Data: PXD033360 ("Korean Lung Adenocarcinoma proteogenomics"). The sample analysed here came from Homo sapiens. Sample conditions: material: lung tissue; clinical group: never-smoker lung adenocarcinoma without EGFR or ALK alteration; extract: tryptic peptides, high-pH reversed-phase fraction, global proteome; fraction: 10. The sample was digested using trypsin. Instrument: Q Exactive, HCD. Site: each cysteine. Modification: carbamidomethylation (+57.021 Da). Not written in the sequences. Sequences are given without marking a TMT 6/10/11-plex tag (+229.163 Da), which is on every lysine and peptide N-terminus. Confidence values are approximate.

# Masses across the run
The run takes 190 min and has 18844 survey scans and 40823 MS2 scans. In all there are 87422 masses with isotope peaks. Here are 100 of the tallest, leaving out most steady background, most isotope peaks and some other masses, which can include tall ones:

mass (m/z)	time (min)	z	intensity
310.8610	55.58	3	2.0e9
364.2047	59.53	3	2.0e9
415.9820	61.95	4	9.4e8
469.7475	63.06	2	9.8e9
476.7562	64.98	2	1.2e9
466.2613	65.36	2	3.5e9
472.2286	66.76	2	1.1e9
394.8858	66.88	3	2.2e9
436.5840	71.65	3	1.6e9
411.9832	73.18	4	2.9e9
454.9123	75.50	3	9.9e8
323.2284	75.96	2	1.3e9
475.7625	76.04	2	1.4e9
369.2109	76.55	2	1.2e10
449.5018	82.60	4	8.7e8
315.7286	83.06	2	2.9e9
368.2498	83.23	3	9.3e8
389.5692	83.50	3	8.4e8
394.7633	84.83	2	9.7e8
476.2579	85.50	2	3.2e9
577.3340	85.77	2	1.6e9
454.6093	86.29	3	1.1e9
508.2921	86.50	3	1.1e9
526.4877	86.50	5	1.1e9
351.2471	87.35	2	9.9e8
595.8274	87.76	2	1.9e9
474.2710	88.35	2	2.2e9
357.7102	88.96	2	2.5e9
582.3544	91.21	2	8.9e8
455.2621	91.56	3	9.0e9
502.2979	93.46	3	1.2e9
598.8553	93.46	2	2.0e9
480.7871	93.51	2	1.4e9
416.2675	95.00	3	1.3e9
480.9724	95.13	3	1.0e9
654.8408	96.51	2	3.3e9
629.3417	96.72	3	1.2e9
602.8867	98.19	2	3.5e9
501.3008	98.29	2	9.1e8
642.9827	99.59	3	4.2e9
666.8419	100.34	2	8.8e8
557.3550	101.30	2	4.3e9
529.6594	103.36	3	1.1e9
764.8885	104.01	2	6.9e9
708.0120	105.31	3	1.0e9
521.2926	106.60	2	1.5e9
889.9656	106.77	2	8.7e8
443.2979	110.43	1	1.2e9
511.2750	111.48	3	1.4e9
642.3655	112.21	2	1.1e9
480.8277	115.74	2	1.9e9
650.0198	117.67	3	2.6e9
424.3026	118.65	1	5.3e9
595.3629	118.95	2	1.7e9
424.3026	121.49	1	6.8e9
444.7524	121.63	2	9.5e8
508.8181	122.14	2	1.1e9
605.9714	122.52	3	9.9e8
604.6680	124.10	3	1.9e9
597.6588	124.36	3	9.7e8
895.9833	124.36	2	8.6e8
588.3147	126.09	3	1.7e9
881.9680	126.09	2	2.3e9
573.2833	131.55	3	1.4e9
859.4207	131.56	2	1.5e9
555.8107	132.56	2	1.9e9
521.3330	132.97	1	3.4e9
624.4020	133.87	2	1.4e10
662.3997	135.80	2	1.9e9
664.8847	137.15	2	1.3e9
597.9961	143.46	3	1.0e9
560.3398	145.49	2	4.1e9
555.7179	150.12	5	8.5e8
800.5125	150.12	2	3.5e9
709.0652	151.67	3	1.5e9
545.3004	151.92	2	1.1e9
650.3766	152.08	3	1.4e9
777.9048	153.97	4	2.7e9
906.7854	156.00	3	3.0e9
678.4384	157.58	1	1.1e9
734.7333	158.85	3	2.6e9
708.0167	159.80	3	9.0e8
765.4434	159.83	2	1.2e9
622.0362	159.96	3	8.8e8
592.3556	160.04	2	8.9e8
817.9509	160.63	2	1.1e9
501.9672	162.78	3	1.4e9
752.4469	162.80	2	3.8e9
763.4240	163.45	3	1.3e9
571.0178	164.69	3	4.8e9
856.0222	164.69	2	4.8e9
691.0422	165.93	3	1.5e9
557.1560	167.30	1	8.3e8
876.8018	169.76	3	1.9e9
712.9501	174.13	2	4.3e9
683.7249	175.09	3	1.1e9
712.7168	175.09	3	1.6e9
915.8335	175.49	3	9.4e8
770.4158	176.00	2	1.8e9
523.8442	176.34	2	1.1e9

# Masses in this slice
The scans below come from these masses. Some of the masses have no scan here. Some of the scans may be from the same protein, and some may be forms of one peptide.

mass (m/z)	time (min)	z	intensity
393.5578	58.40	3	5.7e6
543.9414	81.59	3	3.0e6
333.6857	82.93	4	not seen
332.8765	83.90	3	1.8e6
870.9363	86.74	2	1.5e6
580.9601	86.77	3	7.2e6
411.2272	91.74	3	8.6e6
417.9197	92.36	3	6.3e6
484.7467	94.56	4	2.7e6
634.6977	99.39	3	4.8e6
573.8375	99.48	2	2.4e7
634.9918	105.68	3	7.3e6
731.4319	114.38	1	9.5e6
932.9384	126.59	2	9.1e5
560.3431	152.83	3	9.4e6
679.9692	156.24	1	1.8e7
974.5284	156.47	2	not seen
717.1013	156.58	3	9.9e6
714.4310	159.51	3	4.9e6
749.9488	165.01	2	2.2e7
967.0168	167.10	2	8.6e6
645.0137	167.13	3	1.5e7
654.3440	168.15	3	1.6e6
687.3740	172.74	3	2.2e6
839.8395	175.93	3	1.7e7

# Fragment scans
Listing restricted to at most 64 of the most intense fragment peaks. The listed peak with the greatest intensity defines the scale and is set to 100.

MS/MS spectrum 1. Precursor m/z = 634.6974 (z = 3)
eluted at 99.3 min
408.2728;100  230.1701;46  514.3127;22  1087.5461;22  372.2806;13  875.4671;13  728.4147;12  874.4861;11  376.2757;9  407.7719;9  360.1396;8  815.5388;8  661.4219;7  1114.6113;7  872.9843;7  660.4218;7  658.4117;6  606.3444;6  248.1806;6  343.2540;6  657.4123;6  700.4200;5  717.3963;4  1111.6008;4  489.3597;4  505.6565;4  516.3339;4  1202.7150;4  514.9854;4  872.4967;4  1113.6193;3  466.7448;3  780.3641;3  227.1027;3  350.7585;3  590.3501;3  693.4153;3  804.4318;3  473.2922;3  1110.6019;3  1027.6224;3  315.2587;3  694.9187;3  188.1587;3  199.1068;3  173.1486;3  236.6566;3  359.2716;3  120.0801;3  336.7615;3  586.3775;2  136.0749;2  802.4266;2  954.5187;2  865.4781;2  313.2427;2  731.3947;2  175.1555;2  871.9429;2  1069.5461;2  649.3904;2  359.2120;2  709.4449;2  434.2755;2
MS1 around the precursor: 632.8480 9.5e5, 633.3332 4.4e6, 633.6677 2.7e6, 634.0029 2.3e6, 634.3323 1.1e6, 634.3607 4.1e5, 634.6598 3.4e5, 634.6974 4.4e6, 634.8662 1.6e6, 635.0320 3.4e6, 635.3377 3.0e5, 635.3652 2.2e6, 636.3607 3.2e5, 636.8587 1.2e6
Explained peaks: 360.1396 is y3 | 717.3963 is y4 | 804.4318 is y5 | 875.4671 is y6 | 1087.5461 is y8 | 343.2540 is b1 | 350.7585 is b2++ | 815.5388 is b3 | 408.2728 is b3++ | 1027.6224 is b5 | 514.3127 is b5++ | 315.2587 is a1 | 199.1068 is internal PE-CO | 227.1027 is internal PE | 473.2922 is internal KD | 516.3339 is internal ASK | 728.4147 is internal PDASK | 230.1701 is intact tag
Shortlist:
- IKDPDASKPED, probability 99%

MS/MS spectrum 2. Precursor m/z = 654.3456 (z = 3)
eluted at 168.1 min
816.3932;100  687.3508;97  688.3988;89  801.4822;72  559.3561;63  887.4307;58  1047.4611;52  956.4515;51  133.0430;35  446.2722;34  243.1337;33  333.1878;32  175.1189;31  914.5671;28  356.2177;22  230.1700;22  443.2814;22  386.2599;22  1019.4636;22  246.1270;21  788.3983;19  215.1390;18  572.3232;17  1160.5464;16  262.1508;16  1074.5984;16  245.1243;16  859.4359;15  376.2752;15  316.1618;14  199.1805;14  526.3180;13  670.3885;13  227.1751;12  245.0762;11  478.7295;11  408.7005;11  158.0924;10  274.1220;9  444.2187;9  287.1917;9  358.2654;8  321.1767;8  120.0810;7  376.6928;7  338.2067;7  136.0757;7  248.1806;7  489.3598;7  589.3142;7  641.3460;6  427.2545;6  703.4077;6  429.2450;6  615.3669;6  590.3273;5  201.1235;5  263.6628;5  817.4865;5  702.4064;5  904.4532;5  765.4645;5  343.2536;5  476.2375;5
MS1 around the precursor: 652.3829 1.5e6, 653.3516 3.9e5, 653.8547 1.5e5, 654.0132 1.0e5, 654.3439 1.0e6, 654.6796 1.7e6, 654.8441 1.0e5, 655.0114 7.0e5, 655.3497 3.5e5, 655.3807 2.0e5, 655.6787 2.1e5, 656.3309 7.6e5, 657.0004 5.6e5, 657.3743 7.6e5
Explained peaks: 175.1189 is y1 | 262.1508 is y2 | 333.1878 is y3 | 446.2722 is y4 | 559.3561 is y5 | 688.3988 is y6 | 801.4822 is y7 | 914.5671 is y8 | 1074.5984 is y9 | 287.1917 is b1 | 386.2599 is b2 | 443.2814 is b3 | 572.3232 is b4 | 687.3508 is b5 | 816.3932 is b6 | 887.4307 is b7 | 1047.4611 is b8 | 1160.5464 is b9 | 158.0924 is y1-NH3 | 245.1243 is y2-NH3 | 316.1618 is y3-NH3 | 429.2450 is y4-NH3 | 670.3885 is y6-H2O | 358.2654 is a2 | 788.3983 is a6 | 859.4359 is a7 | 1019.4636 is a8 | 199.1805 is internal LI-CO | 215.1390 is internal IE-CO | 227.1751 is internal LI | 243.1337 is internal IE | 245.0762 is internal T[Formyl]D | 246.1270 is internal CL-CO | 274.1220 is internal CL | 338.2067 is internal LIE-H2O | 356.2177 is internal LIE | 427.2545 is internal EILA | 133.0430 is immonium C(cam) | 230.1700 is intact tag
Shortlist:
- GVGT[Formyl]DEACLIEILASR, probability 90%

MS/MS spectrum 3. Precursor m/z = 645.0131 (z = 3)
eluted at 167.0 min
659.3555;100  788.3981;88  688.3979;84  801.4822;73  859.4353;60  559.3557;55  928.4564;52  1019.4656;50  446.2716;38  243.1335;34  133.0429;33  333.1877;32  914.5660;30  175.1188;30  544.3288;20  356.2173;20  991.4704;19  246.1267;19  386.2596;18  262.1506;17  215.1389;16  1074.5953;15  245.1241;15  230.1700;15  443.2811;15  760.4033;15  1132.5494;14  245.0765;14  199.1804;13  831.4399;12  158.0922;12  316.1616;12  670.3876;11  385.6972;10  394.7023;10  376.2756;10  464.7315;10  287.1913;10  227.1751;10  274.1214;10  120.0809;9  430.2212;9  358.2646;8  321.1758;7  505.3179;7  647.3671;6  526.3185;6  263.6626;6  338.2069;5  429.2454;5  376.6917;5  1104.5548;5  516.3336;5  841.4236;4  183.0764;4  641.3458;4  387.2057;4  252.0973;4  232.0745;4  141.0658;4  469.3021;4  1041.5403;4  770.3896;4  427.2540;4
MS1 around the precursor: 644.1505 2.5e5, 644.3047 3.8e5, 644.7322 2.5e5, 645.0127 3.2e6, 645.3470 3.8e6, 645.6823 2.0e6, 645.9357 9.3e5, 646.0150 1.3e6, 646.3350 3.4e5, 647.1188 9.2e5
Compared with scan 2, the neutral mass is about 28.00 Da lighter. Recurring here: scan 2's y2, y3, y4, y5, y6, y7, y8 and y9. Moved by the same mass: scan 2's b4 to 544.3288, b5 to 659.3555, b6 to 788.3981, b7 to 859.4353, b8 to 1019.4656.
Explained peaks: 175.1188 is y1 | 262.1506 is y2 | 333.1877 is y3 | 446.2716 is y4 | 559.3557 is y5 | 688.3979 is y6 | 801.4822 is y7 | 914.5660 is y8 | 1074.5953 is y9 | 287.1913 is b1 | 386.2596 is b2 | 443.2811 is b3 | 544.3288 is b4 | 659.3555 is b5 | 788.3981 is b6 | 859.4353 is b7 | 1019.4656 is b8 | 1132.5494 is b9 | 158.0922 is y1-NH3 | 245.1241 is y2-NH3 | 316.1616 is y3-NH3 | 429.2454 is y4-NH3 | 670.3876 is y6-H2O | 526.3185 is b4-H2O | 641.3458 is b5-H2O | 770.3896 is b6-H2O | 841.4236 is b7-H2O | 358.2646 is a2 | 516.3336 is a4 | 760.4033 is a6 | 831.4399 is a7 | 991.4704 is a8 | 1104.5548 is a9 | 199.1804 is internal LI-CO | 215.1389 is internal IE-CO | 227.1751 is internal LI | 232.0745 is internal AC | 243.1335 is internal IE | 245.0765 is internal DE | 246.1267 is internal CL-CO | 274.1214 is internal CL | 338.2069 is internal LIE-H2O | 356.2173 is internal LIE | 387.2057 is internal CLI | 427.2540 is internal EILA | 469.3021 is internal LIEI | 133.0429 is immonium C(cam) | 230.1700 is intact tag
Shortlist:
- GVGTDEACLIEILASR, probability 99%

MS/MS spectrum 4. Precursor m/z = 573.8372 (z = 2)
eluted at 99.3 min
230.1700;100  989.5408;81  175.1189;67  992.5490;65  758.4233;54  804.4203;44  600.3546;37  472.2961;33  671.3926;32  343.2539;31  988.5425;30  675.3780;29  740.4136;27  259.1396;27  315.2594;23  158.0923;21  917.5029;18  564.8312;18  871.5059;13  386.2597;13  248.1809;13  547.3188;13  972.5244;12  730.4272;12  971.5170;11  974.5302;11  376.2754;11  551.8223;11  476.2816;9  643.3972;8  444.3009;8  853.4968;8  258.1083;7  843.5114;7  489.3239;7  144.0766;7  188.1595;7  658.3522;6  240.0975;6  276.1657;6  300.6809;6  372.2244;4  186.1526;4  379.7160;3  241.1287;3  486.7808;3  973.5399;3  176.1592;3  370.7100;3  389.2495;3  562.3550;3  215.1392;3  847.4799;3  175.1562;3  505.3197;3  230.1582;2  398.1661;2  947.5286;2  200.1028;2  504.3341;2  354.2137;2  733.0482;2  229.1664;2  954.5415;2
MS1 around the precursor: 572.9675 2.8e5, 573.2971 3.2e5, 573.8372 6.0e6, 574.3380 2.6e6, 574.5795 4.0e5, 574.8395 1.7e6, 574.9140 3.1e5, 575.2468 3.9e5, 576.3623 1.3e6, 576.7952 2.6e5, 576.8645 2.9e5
Explained peaks: 175.1189 is y1 | 276.1657 is y2 | 389.2495 is y3 | 476.2816 is y4 | 547.3188 is y5 | 675.3780 is y6 | 804.4203 is y7 | 343.2539 is b1 | 472.2961 is b2 | 600.3546 is b3 | 671.3926 is b4 | 758.4233 is b5 | 871.5059 is b6 | 158.0923 is y1-NH3 | 259.1396 is y2-NH3 | 372.2244 is y3-NH3 | 658.3522 is y6-NH3 | 740.4136 is b5-H2O | 853.4968 is b6-H2O | 954.5415 is b7-H2O | 315.2594 is a1 | 444.3009 is a2 | 643.3972 is a4 | 730.4272 is a5 | 843.5114 is a6 | 564.8312 is parent-H2O++ | 200.1028 is internal QA | 215.1392 is internal LT | 240.0975 is internal EQ-H2O | 258.1083 is internal EQ | 230.1700 is intact tag
Shortlist:
- IEQASLTR, probability 99%

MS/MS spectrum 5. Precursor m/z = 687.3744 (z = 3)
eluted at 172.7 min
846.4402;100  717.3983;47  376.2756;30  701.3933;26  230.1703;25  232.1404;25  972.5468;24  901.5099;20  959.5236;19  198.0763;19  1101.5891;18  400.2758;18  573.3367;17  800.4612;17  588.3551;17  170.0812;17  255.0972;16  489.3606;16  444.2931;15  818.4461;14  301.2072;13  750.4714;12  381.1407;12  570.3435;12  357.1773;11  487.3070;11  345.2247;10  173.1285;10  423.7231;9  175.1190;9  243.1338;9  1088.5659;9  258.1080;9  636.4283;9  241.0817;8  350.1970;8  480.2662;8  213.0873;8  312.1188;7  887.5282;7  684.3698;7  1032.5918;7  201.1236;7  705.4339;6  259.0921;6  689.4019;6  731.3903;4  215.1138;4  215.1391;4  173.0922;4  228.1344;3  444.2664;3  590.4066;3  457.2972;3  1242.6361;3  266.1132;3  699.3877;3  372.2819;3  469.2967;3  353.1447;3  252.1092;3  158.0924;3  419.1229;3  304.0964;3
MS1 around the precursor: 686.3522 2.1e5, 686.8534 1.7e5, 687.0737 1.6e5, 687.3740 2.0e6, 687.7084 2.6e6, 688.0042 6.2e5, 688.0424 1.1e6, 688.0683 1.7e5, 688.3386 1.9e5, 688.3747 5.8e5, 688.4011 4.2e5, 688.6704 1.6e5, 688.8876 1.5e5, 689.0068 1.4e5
Explained peaks: 175.1190 is y1 | 232.1404 is y2 | 345.2247 is y3 | 444.2931 is y4 | 573.3367 is y5 | 701.3933 is y6 | 800.4612 is y7 | 901.5099 is y8 | 972.5468 is y9 | 1101.5891 is y10 | 301.2072 is b1 | 400.2758 is b2 | 487.3070 is b3 | 588.3551 is b4 | 717.3983 is b5 | 846.4402 is b6 | 959.5236 is b7 | 1088.5659 is b8 | 158.0924 is y1-NH3 | 215.1138 is y2-NH3 | 684.3698 is y6-NH3 | 469.2967 is b3-H2O | 570.3435 is b4-H2O | 699.3877 is b5-H2O | 1242.6361 is b10-H2O | 372.2819 is a2 | 689.4019 is a5 | 818.4461 is a6 | 173.0922 is internal AT | 173.1285 is internal TV-CO | 201.1236 is internal TV | 215.1391 is internal EL-CO | 228.1344 is internal VQ | 241.0817 is internal EE-H2O | 243.1338 is internal EL | 258.1080 is internal QE | 259.0921 is internal EE | 357.1773 is internal VQE | 230.1703 is intact tag
Shortlist:
- AVSTEELEATVQEVLGR, probability 99%

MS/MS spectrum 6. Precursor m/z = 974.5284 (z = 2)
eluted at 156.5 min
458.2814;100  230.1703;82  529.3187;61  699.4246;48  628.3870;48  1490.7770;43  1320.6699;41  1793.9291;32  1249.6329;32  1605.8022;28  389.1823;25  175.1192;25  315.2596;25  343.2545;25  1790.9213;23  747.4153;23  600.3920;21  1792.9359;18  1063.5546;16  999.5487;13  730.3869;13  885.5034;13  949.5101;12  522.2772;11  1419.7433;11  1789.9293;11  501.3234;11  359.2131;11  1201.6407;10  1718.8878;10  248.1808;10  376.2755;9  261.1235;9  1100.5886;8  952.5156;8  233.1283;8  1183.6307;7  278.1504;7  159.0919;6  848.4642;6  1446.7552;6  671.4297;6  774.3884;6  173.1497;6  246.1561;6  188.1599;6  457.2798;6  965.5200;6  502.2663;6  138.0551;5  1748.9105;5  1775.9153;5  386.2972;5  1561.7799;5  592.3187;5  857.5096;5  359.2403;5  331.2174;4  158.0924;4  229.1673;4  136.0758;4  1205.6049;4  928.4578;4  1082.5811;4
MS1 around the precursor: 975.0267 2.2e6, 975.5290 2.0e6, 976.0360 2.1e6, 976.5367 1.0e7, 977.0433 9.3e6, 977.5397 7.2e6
Explained peaks: 175.1192 is y1 | 246.1561 is y2 | 359.2403 is y3 | 747.4153 is y6 | 848.4642 is y7 | 949.5101 is y8 | 1063.5546 is y9 | 1249.6329 is y10 | 1320.6699 is y11 | 1419.7433 is y12 | 1490.7770 is y13 | 1605.8022 is y14 | 343.2545 is b1 | 458.2814 is b2 | 529.3187 is b3 | 628.3870 is b4 | 699.4246 is b5 | 885.5034 is b6 | 999.5487 is b7 | 1100.5886 is b8 | 1201.6407 is b9 | 158.0924 is y1-NH3 | 730.3869 is y6-NH3 | 1082.5811 is b8-H2O | 1183.6307 is b9-H2O | 315.2596 is a1 | 501.3234 is a3 | 600.3920 is a4 | 671.4297 is a5 | 857.5096 is a6 | 965.5200 is parent-H2O++ | 233.1283 is internal PY-CO | 261.1235 is internal PY | 389.1823 is internal PYQ | 502.2663 is internal PYQL | 136.0758 is immonium Y | 159.0919 is immonium W | 230.1703 is intact tag
Shortlist:
- IDAVAWNTTPYQLAR, probability 99%

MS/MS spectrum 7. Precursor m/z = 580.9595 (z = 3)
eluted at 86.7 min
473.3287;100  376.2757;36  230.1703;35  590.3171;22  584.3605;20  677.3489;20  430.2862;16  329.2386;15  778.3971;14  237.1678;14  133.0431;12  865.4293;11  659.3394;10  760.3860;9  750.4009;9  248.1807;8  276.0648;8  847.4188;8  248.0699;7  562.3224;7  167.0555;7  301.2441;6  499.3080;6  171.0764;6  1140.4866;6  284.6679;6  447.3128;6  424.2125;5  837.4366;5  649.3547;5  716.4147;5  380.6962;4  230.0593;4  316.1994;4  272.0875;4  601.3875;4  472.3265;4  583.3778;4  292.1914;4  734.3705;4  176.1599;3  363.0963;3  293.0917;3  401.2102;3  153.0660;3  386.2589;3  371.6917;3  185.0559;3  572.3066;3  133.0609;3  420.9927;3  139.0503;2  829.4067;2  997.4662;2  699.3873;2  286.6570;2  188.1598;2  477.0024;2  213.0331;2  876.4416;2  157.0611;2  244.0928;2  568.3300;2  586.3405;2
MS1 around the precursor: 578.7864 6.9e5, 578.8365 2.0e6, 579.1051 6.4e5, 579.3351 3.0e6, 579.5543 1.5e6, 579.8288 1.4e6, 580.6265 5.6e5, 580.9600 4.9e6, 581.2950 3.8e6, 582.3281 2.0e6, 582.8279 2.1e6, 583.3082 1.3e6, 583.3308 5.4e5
Explained peaks: 376.2757 is y1 | 473.3287 is y2 | 237.1678 is y2++ | 601.3875 is y3 | 716.4147 is y4 | 876.4416 is y5 | 329.2386 is b1 | 430.2862 is b2 | 590.3171 is b3 | 677.3489 is b4 | 778.3971 is b5 | 865.4293 is b6 | 1140.4866 is b8 | 583.3778 is y3-H2O | 584.3605 is y3-NH3 | 699.3873 is y4-NH3 | 572.3066 is b3-H2O | 659.3394 is b4-H2O | 760.3860 is b5-H2O | 847.4188 is b6-H2O | 301.2441 is a1 | 562.3224 is a3 | 649.3547 is a4 | 750.4009 is a5 | 837.4366 is a6 | 230.0593 is internal CS-H2O | 244.0928 is internal DQ | 248.0699 is internal CS | 276.0648 is internal CD | 363.0963 is internal SCD | 133.0431 is immonium C(cam) | 230.1703 is intact tag
Shortlist:
- VTCSTSCDQPK, probability 99%

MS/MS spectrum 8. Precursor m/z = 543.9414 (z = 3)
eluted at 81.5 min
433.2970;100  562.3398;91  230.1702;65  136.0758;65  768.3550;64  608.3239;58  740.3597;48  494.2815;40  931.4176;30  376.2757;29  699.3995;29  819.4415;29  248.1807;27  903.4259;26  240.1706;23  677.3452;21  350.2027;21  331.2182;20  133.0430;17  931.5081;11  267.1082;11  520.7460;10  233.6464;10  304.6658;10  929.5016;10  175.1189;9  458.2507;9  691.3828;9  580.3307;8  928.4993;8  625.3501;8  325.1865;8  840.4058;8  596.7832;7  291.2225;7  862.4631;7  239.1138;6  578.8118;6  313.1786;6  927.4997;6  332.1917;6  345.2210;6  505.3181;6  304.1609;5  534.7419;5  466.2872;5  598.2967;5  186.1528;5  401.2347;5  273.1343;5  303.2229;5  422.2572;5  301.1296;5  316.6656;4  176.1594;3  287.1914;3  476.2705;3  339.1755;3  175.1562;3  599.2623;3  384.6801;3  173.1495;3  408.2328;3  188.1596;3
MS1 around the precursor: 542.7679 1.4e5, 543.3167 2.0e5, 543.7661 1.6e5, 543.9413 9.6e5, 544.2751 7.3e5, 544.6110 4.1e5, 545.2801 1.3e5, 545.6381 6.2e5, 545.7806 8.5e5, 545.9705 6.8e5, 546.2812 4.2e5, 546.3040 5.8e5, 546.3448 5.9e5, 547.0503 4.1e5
Explained peaks: 376.2757 is y1 | 433.2970 is y2 | 562.3398 is y3 | 699.3995 is y4 | 350.2027 is y4++ | 862.4631 is y5 | 331.2182 is b1 | 494.2815 is b2 | 608.3239 is b3 | 768.3550 is b4 | 931.4176 is b5 | 534.7419 is b6++ | 599.2623 is b7++ | 476.2705 is b2-H2O | 303.2229 is a1 | 466.2872 is a2 | 580.3307 is a3 | 740.3597 is a4 | 903.4259 is a5 | 239.1138 is internal HE-CO | 267.1082 is internal HE | 273.1343 is internal YH-CO | 301.1296 is internal YH | 133.0430 is immonium C(cam) | 136.0758 is immonium Y | 230.1702 is intact tag
Shortlist:
- TYNCYHEGK, probability 99%

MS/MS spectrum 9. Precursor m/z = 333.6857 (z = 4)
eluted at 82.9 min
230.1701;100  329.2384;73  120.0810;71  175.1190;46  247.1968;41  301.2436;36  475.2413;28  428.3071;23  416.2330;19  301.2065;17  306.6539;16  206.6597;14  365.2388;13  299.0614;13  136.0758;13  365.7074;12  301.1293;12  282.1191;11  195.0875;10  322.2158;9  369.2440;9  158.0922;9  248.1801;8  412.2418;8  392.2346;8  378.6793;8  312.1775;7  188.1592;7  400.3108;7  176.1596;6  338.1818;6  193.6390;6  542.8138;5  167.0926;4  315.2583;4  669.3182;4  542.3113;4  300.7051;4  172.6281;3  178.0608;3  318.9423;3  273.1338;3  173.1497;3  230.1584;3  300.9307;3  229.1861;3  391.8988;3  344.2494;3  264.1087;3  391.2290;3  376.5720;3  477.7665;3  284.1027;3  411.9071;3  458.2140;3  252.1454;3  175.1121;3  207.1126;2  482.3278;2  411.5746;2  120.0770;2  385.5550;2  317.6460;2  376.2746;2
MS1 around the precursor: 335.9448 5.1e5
Explained peaks: 175.1190 is y1 | 312.1775 is y2 | 475.2413 is y3 | 306.6539 is y4++ | 669.3182 is y5 | 378.6793 is y6++ | 329.2384 is b1 | 428.3071 is b2 | 158.0922 is y1-NH3 | 458.2140 is y3-NH3 | 301.2436 is a1 | 400.3108 is a2 | 167.0926 is internal GH-CO | 195.0875 is internal GH | 264.1087 is internal SGH-H2O | 273.1338 is internal HY-CO | 282.1191 is internal SGH | 301.1293 is internal HY | 120.0810 is immonium F | 136.0758 is immonium Y | 230.1701 is intact tag
Shortlist:
- VVFSGHYHR picked at isotope +1, probability 99%

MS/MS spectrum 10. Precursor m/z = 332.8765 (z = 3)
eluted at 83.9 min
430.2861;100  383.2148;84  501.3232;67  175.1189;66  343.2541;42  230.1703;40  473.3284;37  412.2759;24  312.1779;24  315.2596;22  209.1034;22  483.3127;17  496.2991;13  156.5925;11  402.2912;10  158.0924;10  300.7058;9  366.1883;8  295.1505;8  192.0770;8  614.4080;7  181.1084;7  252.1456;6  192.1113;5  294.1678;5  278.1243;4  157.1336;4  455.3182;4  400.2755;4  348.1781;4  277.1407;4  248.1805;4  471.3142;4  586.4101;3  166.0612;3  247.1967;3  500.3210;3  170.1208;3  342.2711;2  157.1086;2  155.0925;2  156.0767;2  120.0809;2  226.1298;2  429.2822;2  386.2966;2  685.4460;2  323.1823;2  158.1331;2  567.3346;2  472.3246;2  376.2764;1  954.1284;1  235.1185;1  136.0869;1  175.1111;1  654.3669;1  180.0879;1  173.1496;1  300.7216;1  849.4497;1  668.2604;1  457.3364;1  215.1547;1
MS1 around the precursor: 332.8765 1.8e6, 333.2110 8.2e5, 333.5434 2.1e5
Explained peaks: 175.1189 is y1 | 312.1779 is y2 | 156.5925 is y2++ | 383.2148 is y3 | 192.1113 is y3++ | 496.2991 is y4 | 567.3346 is y5 | 654.3669 is y6 | 343.2541 is b1 | 430.2861 is b2 | 501.3232 is b3 | 614.4080 is b4 | 685.4460 is b5 | 157.1086 is y1-H2O | 158.0924 is y1-NH3 | 294.1678 is y2-H2O | 295.1505 is y2-NH3 | 366.1883 is y3-NH3 | 412.2759 is b2-H2O | 483.3127 is b3-H2O | 315.2596 is a1 | 402.2912 is a2 | 473.3284 is a3 | 586.4101 is a4 | 181.1084 is internal AH-CO | 209.1034 is internal AH | 230.1703 is intact tag
Shortlist:
- ISAIAHR, probability 99%

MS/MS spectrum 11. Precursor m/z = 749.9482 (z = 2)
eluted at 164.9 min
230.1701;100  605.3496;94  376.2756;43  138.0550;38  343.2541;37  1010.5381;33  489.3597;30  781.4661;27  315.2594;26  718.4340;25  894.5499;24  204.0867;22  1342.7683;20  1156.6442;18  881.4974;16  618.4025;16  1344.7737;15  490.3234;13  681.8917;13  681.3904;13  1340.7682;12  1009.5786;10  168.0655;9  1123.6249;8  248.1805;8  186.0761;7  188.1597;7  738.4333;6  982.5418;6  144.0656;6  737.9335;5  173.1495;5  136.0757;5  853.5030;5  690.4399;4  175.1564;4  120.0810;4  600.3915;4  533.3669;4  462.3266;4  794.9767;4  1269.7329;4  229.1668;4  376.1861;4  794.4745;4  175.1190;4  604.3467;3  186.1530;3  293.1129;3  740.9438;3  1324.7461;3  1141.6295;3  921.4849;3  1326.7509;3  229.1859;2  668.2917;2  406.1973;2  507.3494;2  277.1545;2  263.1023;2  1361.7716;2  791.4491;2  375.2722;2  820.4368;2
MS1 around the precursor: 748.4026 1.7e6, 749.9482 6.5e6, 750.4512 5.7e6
Explained peaks: 376.2756 is y1 | 489.3597 is y2 | 618.4025 is y3 | 781.4661 is y4 | 894.5499 is y5 | 1009.5786 is y6 | 1156.6442 is y7 | 343.2541 is b1 | 490.3234 is b2 | 605.3496 is b3 | 718.4340 is b4 | 881.4974 is b5 | 1010.5381 is b6 | 1123.6249 is b7 | 600.3915 is y3-H2O | 315.2594 is a1 | 462.3266 is a2 | 690.4399 is a4 | 853.5030 is a5 | 982.5418 is a6 | 740.9438 is parent-H2O++ | 263.1023 is internal FD | 277.1545 is internal IY | 293.1129 is internal YE | 376.1861 is internal FDI | 406.1973 is internal IYE | 120.0810 is immonium F | 136.0757 is immonium Y | 230.1701 is intact tag
Shortlist:
- LFDIYEIK, probability 99%

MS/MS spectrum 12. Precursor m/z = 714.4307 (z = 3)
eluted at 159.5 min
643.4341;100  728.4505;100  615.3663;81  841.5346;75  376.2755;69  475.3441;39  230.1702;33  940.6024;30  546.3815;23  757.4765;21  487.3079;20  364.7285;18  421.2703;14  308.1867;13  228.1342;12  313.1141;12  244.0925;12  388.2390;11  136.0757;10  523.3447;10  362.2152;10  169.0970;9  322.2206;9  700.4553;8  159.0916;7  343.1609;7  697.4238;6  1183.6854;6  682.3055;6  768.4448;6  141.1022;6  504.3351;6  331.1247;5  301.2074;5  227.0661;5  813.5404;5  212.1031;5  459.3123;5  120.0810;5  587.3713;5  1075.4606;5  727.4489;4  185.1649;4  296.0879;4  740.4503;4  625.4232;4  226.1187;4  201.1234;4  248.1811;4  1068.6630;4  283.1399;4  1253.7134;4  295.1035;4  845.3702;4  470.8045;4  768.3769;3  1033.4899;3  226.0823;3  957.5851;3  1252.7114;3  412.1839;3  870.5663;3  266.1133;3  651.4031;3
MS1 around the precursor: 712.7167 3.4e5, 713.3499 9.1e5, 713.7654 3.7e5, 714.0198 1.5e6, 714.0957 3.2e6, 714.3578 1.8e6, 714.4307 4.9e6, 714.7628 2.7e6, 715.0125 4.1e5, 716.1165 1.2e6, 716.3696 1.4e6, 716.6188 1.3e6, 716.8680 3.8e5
Explained peaks: 376.2755 is y1 | 475.3441 is y2 | 546.3815 is y3 | 643.4341 is y4 | 322.2206 is y4++ | 757.4765 is y5 | 870.5663 is y6 | 957.5851 is y7 | 301.2074 is b1 | 388.2390 is b2 | 487.3079 is b3 | 615.3663 is b4 | 728.4505 is b5 | 841.5346 is b6 | 940.6024 is b7 | 1068.6630 is b8 | 1183.6854 is b9 | 625.4232 is y4-H2O | 740.4503 is y5-NH3 | 1252.7114 is b10-H2O | 459.3123 is a3 | 587.3713 is a4 | 700.4553 is a5 | 813.5404 is a6 | 141.1022 is internal PA-CO | 169.0970 is internal PA | 201.1234 is internal SL | 212.1031 is internal NP | 228.1342 is internal VQ | 244.0925 is internal QD | 283.1399 is internal NPA | 313.1141 is internal QDS-H2O | 331.1247 is internal QDS | 343.1609 is internal VQD | 230.1702 is intact tag | 1253.7134 is b10-H2O iso1
Shortlist:
- ASVQLLVQDSLNPAVK picked at isotope +1, probability 99%

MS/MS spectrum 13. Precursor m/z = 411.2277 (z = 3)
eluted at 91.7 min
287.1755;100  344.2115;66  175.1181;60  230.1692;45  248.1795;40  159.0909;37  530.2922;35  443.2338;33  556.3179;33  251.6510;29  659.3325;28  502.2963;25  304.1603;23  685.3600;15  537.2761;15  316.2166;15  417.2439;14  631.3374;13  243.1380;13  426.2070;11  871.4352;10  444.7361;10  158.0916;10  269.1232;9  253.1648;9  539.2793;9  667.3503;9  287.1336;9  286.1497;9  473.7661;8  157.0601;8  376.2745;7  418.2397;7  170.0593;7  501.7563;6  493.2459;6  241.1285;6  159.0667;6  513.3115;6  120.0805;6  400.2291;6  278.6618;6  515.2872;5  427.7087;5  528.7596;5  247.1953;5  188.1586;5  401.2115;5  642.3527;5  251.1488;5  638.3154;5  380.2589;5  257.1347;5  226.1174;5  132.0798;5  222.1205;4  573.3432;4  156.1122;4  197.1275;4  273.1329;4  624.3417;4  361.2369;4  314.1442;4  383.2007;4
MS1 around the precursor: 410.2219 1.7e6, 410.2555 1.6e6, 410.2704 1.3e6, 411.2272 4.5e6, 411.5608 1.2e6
Explained peaks: 175.1181 is y1 | 304.1603 is y2 | 573.3432 is y4 | 287.1755 is y4++ | 444.7361 is y6++ | 344.2115 is b1 | 530.2922 is b2 | 659.3325 is b3 | 158.0916 is y1-NH3 | 286.1497 is y2-H2O | 287.1336 is y2-NH3 | 443.2338 is y3-NH3 | 222.1205 is y3-NH3++ | 556.3179 is y4-NH3 | 278.6618 is y4-NH3++ | 685.3600 is y5-NH3 | 871.4352 is y6-NH3 | 316.2166 is a1 | 502.2963 is a2 | 631.3374 is a3 | 159.0909 is immonium W | 230.1692 is intact tag
Shortlist:
- NWEIRER, probability 98%

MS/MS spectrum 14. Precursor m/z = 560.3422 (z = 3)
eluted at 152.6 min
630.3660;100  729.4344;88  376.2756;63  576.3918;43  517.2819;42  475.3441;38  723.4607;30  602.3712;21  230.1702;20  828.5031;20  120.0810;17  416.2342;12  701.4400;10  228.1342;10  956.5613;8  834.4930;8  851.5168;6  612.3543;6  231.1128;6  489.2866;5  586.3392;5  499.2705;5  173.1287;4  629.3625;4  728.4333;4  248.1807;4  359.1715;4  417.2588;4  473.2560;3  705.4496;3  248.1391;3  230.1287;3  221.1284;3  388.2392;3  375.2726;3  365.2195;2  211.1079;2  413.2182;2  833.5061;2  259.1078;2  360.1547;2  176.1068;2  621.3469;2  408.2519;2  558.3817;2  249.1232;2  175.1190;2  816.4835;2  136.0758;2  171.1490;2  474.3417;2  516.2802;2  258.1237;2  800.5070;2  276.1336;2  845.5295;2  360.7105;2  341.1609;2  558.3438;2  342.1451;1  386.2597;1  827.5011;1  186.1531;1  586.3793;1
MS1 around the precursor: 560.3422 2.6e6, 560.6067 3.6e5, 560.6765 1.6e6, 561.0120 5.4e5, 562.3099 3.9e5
Explained peaks: 376.2756 is y1 | 475.3441 is y2 | 576.3918 is y3 | 723.4607 is y4 | 851.5168 is y5 | 416.2342 is b2 | 517.2819 is b3 | 630.3660 is b4 | 729.4344 is b5 | 828.5031 is b6 | 956.5613 is b7 | 558.3817 is y3-H2O | 705.4496 is y4-H2O | 833.5061 is y5-H2O | 834.4930 is y5-NH3 | 417.2588 is y5-H2O++ | 499.2705 is b3-H2O | 612.3543 is b4-H2O | 388.2392 is a2 | 489.2866 is a3 | 602.3712 is a4 | 701.4400 is a5 | 800.5070 is a6 | 221.1284 is internal FT-CO | 228.1342 is internal VQ | 231.1128 is internal FT-H2O | 248.1391 is internal QF-CO | 249.1232 is internal FT | 276.1336 is internal QF | 120.0810 is immonium F | 230.1702 is intact tag
Shortlist:
- GQ[Deamidated]TLVVQFTVK, probability 98%

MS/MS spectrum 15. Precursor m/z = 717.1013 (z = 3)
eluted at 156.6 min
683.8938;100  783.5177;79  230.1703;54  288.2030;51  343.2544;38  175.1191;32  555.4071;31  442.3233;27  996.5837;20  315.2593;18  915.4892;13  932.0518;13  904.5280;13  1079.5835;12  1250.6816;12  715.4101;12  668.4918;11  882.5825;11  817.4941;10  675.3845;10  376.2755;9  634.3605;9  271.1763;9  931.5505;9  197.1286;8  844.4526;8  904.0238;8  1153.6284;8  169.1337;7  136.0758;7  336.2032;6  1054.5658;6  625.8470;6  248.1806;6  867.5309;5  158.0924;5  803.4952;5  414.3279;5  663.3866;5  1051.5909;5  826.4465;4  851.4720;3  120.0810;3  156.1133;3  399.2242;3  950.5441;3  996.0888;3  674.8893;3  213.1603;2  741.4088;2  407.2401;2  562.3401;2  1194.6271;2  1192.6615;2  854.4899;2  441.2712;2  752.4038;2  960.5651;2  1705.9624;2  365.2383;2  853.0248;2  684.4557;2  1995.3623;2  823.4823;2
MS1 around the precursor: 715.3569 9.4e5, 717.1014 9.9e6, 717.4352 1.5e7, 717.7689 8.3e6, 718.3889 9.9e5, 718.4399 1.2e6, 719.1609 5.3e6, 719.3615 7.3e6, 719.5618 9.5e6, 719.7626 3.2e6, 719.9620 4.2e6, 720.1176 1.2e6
Explained peaks: 175.1191 is y1 | 288.2030 is y2 | 715.4101 is y6 | 844.4526 is y7 | 915.4892 is y8 | 634.3605 is y11++ | 683.8938 is y12++ | 741.4088 is y13++ | 854.4899 is y15++ | 904.0238 is y16++ | 343.2544 is b1 | 442.3233 is b2 | 555.4071 is b3 | 668.4918 is b4 | 783.5177 is b5 | 882.5825 is b6 | 817.4941 is b13++ | 931.5505 is b15++ | 158.0924 is y1-NH3 | 271.1763 is y2-NH3 | 826.4465 is y7-H2O | 1054.5658 is y9-NH3 | 1153.6284 is y10-NH3 | 1250.6816 is y11-NH3 | 625.8470 is y11-NH3++ | 674.8893 is y12-H2O++ | 675.3845 is y12-NH3++ | 315.2593 is a1 | 414.3279 is a2 | 169.1337 is internal VP-CO | 197.1286 is internal VP | 213.1603 is internal VL | 441.2712 is internal VLLD | 230.1703 is intact tag | 904.5280 is y16++ iso1 | 932.0518 is b15++ iso1
Shortlist:
- IVLLDVPVRAEAQVELR, probability 99%

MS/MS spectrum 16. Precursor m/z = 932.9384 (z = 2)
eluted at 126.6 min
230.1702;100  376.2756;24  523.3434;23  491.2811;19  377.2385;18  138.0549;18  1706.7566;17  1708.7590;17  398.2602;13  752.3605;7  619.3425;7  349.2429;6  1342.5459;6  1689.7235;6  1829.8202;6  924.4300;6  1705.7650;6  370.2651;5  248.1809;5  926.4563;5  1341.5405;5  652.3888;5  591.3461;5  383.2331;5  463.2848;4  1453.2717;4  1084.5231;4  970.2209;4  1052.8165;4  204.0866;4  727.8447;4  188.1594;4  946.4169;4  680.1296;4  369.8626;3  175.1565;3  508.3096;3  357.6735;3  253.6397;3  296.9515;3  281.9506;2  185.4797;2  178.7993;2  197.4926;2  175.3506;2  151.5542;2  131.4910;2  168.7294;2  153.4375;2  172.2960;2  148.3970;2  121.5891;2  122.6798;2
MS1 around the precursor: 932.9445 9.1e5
Explained peaks: no assignments
Shortlist: no reliable match

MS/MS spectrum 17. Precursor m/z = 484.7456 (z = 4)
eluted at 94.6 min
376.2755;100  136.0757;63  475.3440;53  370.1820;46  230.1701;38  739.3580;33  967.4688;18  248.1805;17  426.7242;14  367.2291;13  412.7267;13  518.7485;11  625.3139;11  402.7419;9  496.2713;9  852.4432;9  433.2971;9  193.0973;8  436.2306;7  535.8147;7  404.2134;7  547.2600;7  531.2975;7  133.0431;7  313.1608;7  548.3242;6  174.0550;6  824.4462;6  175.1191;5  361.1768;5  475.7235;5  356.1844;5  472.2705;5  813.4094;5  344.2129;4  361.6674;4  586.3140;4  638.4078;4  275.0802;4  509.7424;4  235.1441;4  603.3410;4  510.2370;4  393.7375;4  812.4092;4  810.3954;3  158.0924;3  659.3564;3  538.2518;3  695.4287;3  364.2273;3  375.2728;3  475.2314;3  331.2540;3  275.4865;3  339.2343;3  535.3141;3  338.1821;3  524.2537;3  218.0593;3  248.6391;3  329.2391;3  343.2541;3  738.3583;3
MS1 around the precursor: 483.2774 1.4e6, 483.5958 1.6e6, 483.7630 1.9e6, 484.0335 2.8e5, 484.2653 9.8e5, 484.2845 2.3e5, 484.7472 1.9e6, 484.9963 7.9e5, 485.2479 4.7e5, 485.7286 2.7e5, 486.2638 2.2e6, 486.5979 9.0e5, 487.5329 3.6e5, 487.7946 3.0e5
Explained peaks: 376.2755 is y1 | 475.3440 is y2 | 638.4078 is y3 | 695.4287 is y4 | 367.2291 is b1 | 496.2713 is b2 | 248.6391 is b2++ | 625.3139 is b3 | 313.1608 is b3++ | 739.3580 is b4 | 370.1820 is b4++ | 852.4432 is b5 | 426.7242 is b5++ | 967.4688 is b6 | 361.1768 is b4-H2O++ | 361.6674 is b4-NH3++ | 475.2314 is b6-H2O++ | 475.7235 is b6-NH3++ | 339.2343 is a1 | 824.4462 is a5 | 218.0593 is internal CG | 275.0802 is internal CGG | 133.0431 is immonium C(cam) | 136.0757 is immonium Y | 230.1701 is intact tag
Shortlist:
- HEQ[Deamidated]NIDCGGGYVK, probability 98%

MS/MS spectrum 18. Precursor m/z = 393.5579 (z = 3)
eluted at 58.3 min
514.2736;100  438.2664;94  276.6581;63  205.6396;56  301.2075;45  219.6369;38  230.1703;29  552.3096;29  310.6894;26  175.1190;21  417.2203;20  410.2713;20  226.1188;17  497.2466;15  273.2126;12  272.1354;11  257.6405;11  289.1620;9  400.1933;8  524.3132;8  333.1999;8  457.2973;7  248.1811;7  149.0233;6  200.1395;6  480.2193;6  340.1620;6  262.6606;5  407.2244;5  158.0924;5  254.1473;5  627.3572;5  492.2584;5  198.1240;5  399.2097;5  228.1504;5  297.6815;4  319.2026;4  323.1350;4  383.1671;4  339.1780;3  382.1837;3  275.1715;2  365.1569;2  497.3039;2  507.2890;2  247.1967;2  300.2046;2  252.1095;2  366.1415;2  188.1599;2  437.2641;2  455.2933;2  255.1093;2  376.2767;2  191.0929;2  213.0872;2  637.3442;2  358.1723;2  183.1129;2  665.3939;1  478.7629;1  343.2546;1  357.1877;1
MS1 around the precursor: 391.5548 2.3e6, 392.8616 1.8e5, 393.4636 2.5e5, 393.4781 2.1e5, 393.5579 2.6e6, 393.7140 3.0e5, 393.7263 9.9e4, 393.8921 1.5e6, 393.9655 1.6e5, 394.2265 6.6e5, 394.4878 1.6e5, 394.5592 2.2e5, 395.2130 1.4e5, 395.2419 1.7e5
Explained peaks: 175.1190 is y1 | 289.1620 is y2 | 417.2203 is y3 | 514.2736 is y4 | 257.6405 is y4++ | 627.3572 is y5 | 301.2075 is b1 | 438.2664 is b2 | 219.6369 is b2++ | 552.3096 is b3 | 276.6581 is b3++ | 665.3939 is b4 | 333.1999 is b4++ | 158.0924 is y1-NH3 | 272.1354 is y2-NH3 | 399.2097 is y3-H2O | 400.1933 is y3-NH3 | 497.2466 is y4-NH3 | 273.2126 is a1 | 410.2713 is a2 | 524.3132 is a3 | 198.1240 is internal PQ-CO | 226.1188 is internal PQ | 252.1095 is internal HN | 340.1620 is internal PQN | 230.1703 is intact tag
Shortlist:
- AHNLPQNR, probability 99%

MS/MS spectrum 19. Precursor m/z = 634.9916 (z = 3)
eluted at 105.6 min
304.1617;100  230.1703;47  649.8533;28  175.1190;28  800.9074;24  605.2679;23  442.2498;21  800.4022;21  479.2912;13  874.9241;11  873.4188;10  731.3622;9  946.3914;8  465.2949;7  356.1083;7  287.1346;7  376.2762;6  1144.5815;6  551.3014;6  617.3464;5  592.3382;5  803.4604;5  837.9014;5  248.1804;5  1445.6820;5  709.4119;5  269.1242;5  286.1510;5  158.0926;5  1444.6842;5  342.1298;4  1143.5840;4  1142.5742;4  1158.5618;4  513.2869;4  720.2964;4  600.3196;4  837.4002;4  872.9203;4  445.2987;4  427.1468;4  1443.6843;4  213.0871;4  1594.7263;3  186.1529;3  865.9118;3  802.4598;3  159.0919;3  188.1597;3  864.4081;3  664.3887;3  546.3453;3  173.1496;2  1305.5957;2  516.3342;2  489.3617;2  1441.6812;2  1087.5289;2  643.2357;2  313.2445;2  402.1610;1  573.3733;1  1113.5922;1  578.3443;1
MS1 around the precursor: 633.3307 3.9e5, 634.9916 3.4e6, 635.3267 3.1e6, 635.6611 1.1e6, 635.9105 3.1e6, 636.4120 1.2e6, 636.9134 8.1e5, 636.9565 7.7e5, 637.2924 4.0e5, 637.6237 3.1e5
Explained peaks: 175.1190 is y1 | 304.1617 is y2 | 605.2679 is y4 | 720.2964 is y5 | 946.3914 is y7 | 731.3622 is y10++ | 442.2498 is b2 | 513.2869 is b3 | 600.3196 is b4 | 479.2912 is b5++ | 592.3382 is b7++ | 649.8533 is b8++ | 800.4022 is b10++ | 158.0926 is y1-NH3 | 286.1510 is y2-H2O | 287.1346 is y2-NH3 | 402.1610 is y3-NH3 | 1444.6842 is y10-NH3 | 342.1298 is internal PED | 445.2987 is internal SK | 516.3342 is internal ASK | 643.2357 is internal PEDWD | 159.0919 is immonium W | 230.1703 is intact tag | 800.9074 is b10++ iso1 | 1445.6820 is y10-NH3 iso1
Shortlist:
- PDASKPEDWDER, probability 99%

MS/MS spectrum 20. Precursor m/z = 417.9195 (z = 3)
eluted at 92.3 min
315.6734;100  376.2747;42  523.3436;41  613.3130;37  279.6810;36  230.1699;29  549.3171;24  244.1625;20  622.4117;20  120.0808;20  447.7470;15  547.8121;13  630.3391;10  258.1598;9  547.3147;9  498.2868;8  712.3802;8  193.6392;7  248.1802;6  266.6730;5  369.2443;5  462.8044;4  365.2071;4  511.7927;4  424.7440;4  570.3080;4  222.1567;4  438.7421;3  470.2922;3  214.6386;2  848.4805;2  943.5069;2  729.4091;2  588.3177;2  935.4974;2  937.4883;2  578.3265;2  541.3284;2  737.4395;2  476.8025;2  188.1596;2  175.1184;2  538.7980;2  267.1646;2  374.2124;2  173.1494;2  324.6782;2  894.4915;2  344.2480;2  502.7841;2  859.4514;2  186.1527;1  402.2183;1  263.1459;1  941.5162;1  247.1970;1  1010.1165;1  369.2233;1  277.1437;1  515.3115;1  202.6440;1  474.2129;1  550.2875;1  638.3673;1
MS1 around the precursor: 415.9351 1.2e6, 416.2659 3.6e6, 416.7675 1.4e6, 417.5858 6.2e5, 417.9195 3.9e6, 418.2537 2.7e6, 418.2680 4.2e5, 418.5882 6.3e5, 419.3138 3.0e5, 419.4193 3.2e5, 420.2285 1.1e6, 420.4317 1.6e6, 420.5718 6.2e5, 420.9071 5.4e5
Explained peaks: 376.2747 is y1 | 523.3436 is y2 | 622.4117 is y3 | 737.4395 is y4 | 369.2233 is y4++ | 120.0808 is immonium F | 230.1699 is intact tag
Shortlist:
- TPSDVFK, probability 70%

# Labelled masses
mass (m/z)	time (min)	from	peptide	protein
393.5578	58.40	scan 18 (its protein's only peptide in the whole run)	AHNLPQNR	CEACAM6 (rests on one peptide)
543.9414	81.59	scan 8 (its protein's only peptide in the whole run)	TYNCYHEGK	RASSF4 (rests on one peptide)
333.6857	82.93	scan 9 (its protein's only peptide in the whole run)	VVFSGHYHR picked at isotope +1	CPPED1 (rests on one peptide)
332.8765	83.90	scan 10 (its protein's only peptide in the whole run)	ISAIAHR	GDE1 (rests on one peptide)
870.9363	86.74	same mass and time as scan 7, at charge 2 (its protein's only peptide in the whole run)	VTCSTSCDQPK	ICAM1 (rests on one peptide)
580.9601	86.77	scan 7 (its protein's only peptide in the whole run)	VTCSTSCDQPK	ICAM1 (rests on one peptide)
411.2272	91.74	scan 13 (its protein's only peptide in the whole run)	NWEIRER	RBM25 (rests on one peptide)
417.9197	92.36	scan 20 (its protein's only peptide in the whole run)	TPSDVFK (uncertain)	GANC, if the peptide is right (rests on one peptide)
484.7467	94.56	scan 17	HEQ[Deamidated]NIDCGGGYVK	CALR
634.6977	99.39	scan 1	IKDPDASKPED	CALR
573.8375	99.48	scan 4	IEQASLTR	IFIT1
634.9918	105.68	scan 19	PDASKPEDWDER	CALR
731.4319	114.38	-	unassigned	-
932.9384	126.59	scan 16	unassigned	-
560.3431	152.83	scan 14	GQ[Deamidated]TLVVQFTVK	CALR
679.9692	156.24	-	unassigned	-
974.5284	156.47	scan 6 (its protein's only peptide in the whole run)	IDAVAWNTTPYQLAR	TARS2 (rests on one peptide)
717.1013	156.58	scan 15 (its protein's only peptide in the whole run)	IVLLDVPVRAEAQVELR	ITGA2B (rests on one peptide)
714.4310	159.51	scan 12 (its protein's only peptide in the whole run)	ASVQLLVQDSLNPAVK picked at isotope +1	ITGA2B (rests on one peptide)
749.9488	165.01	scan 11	LFDIYEIK	ANXA11
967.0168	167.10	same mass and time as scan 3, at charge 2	GVGTDEACLIEILASR	ANXA11
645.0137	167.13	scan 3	GVGTDEACLIEILASR	ANXA11
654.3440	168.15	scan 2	GVGT[Formyl]DEACLIEILASR	ANXA11
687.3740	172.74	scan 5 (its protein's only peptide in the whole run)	AVSTEELEATVQEVLGR	SMIM22 (rests on one peptide)
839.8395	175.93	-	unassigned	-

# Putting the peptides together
- Scans 1, 14, 17 and 19: 4 peptides of Calreticulin (CALR, P27797). These scans cover residues 88-111 and 208-222 of its 417 residues.
- Scans 2, 3 and 11: 2 peptides of Annexin A11 (ANXA11, P50995). These scans cover residues 275-282 and 287-302 of its 505 residues.
- Scans 12 and 15: 2 peptides of Integrin alpha-IIb (ITGA2B, P08514). These scans cover residues 487-502 and 766-782 of its 1039 residues.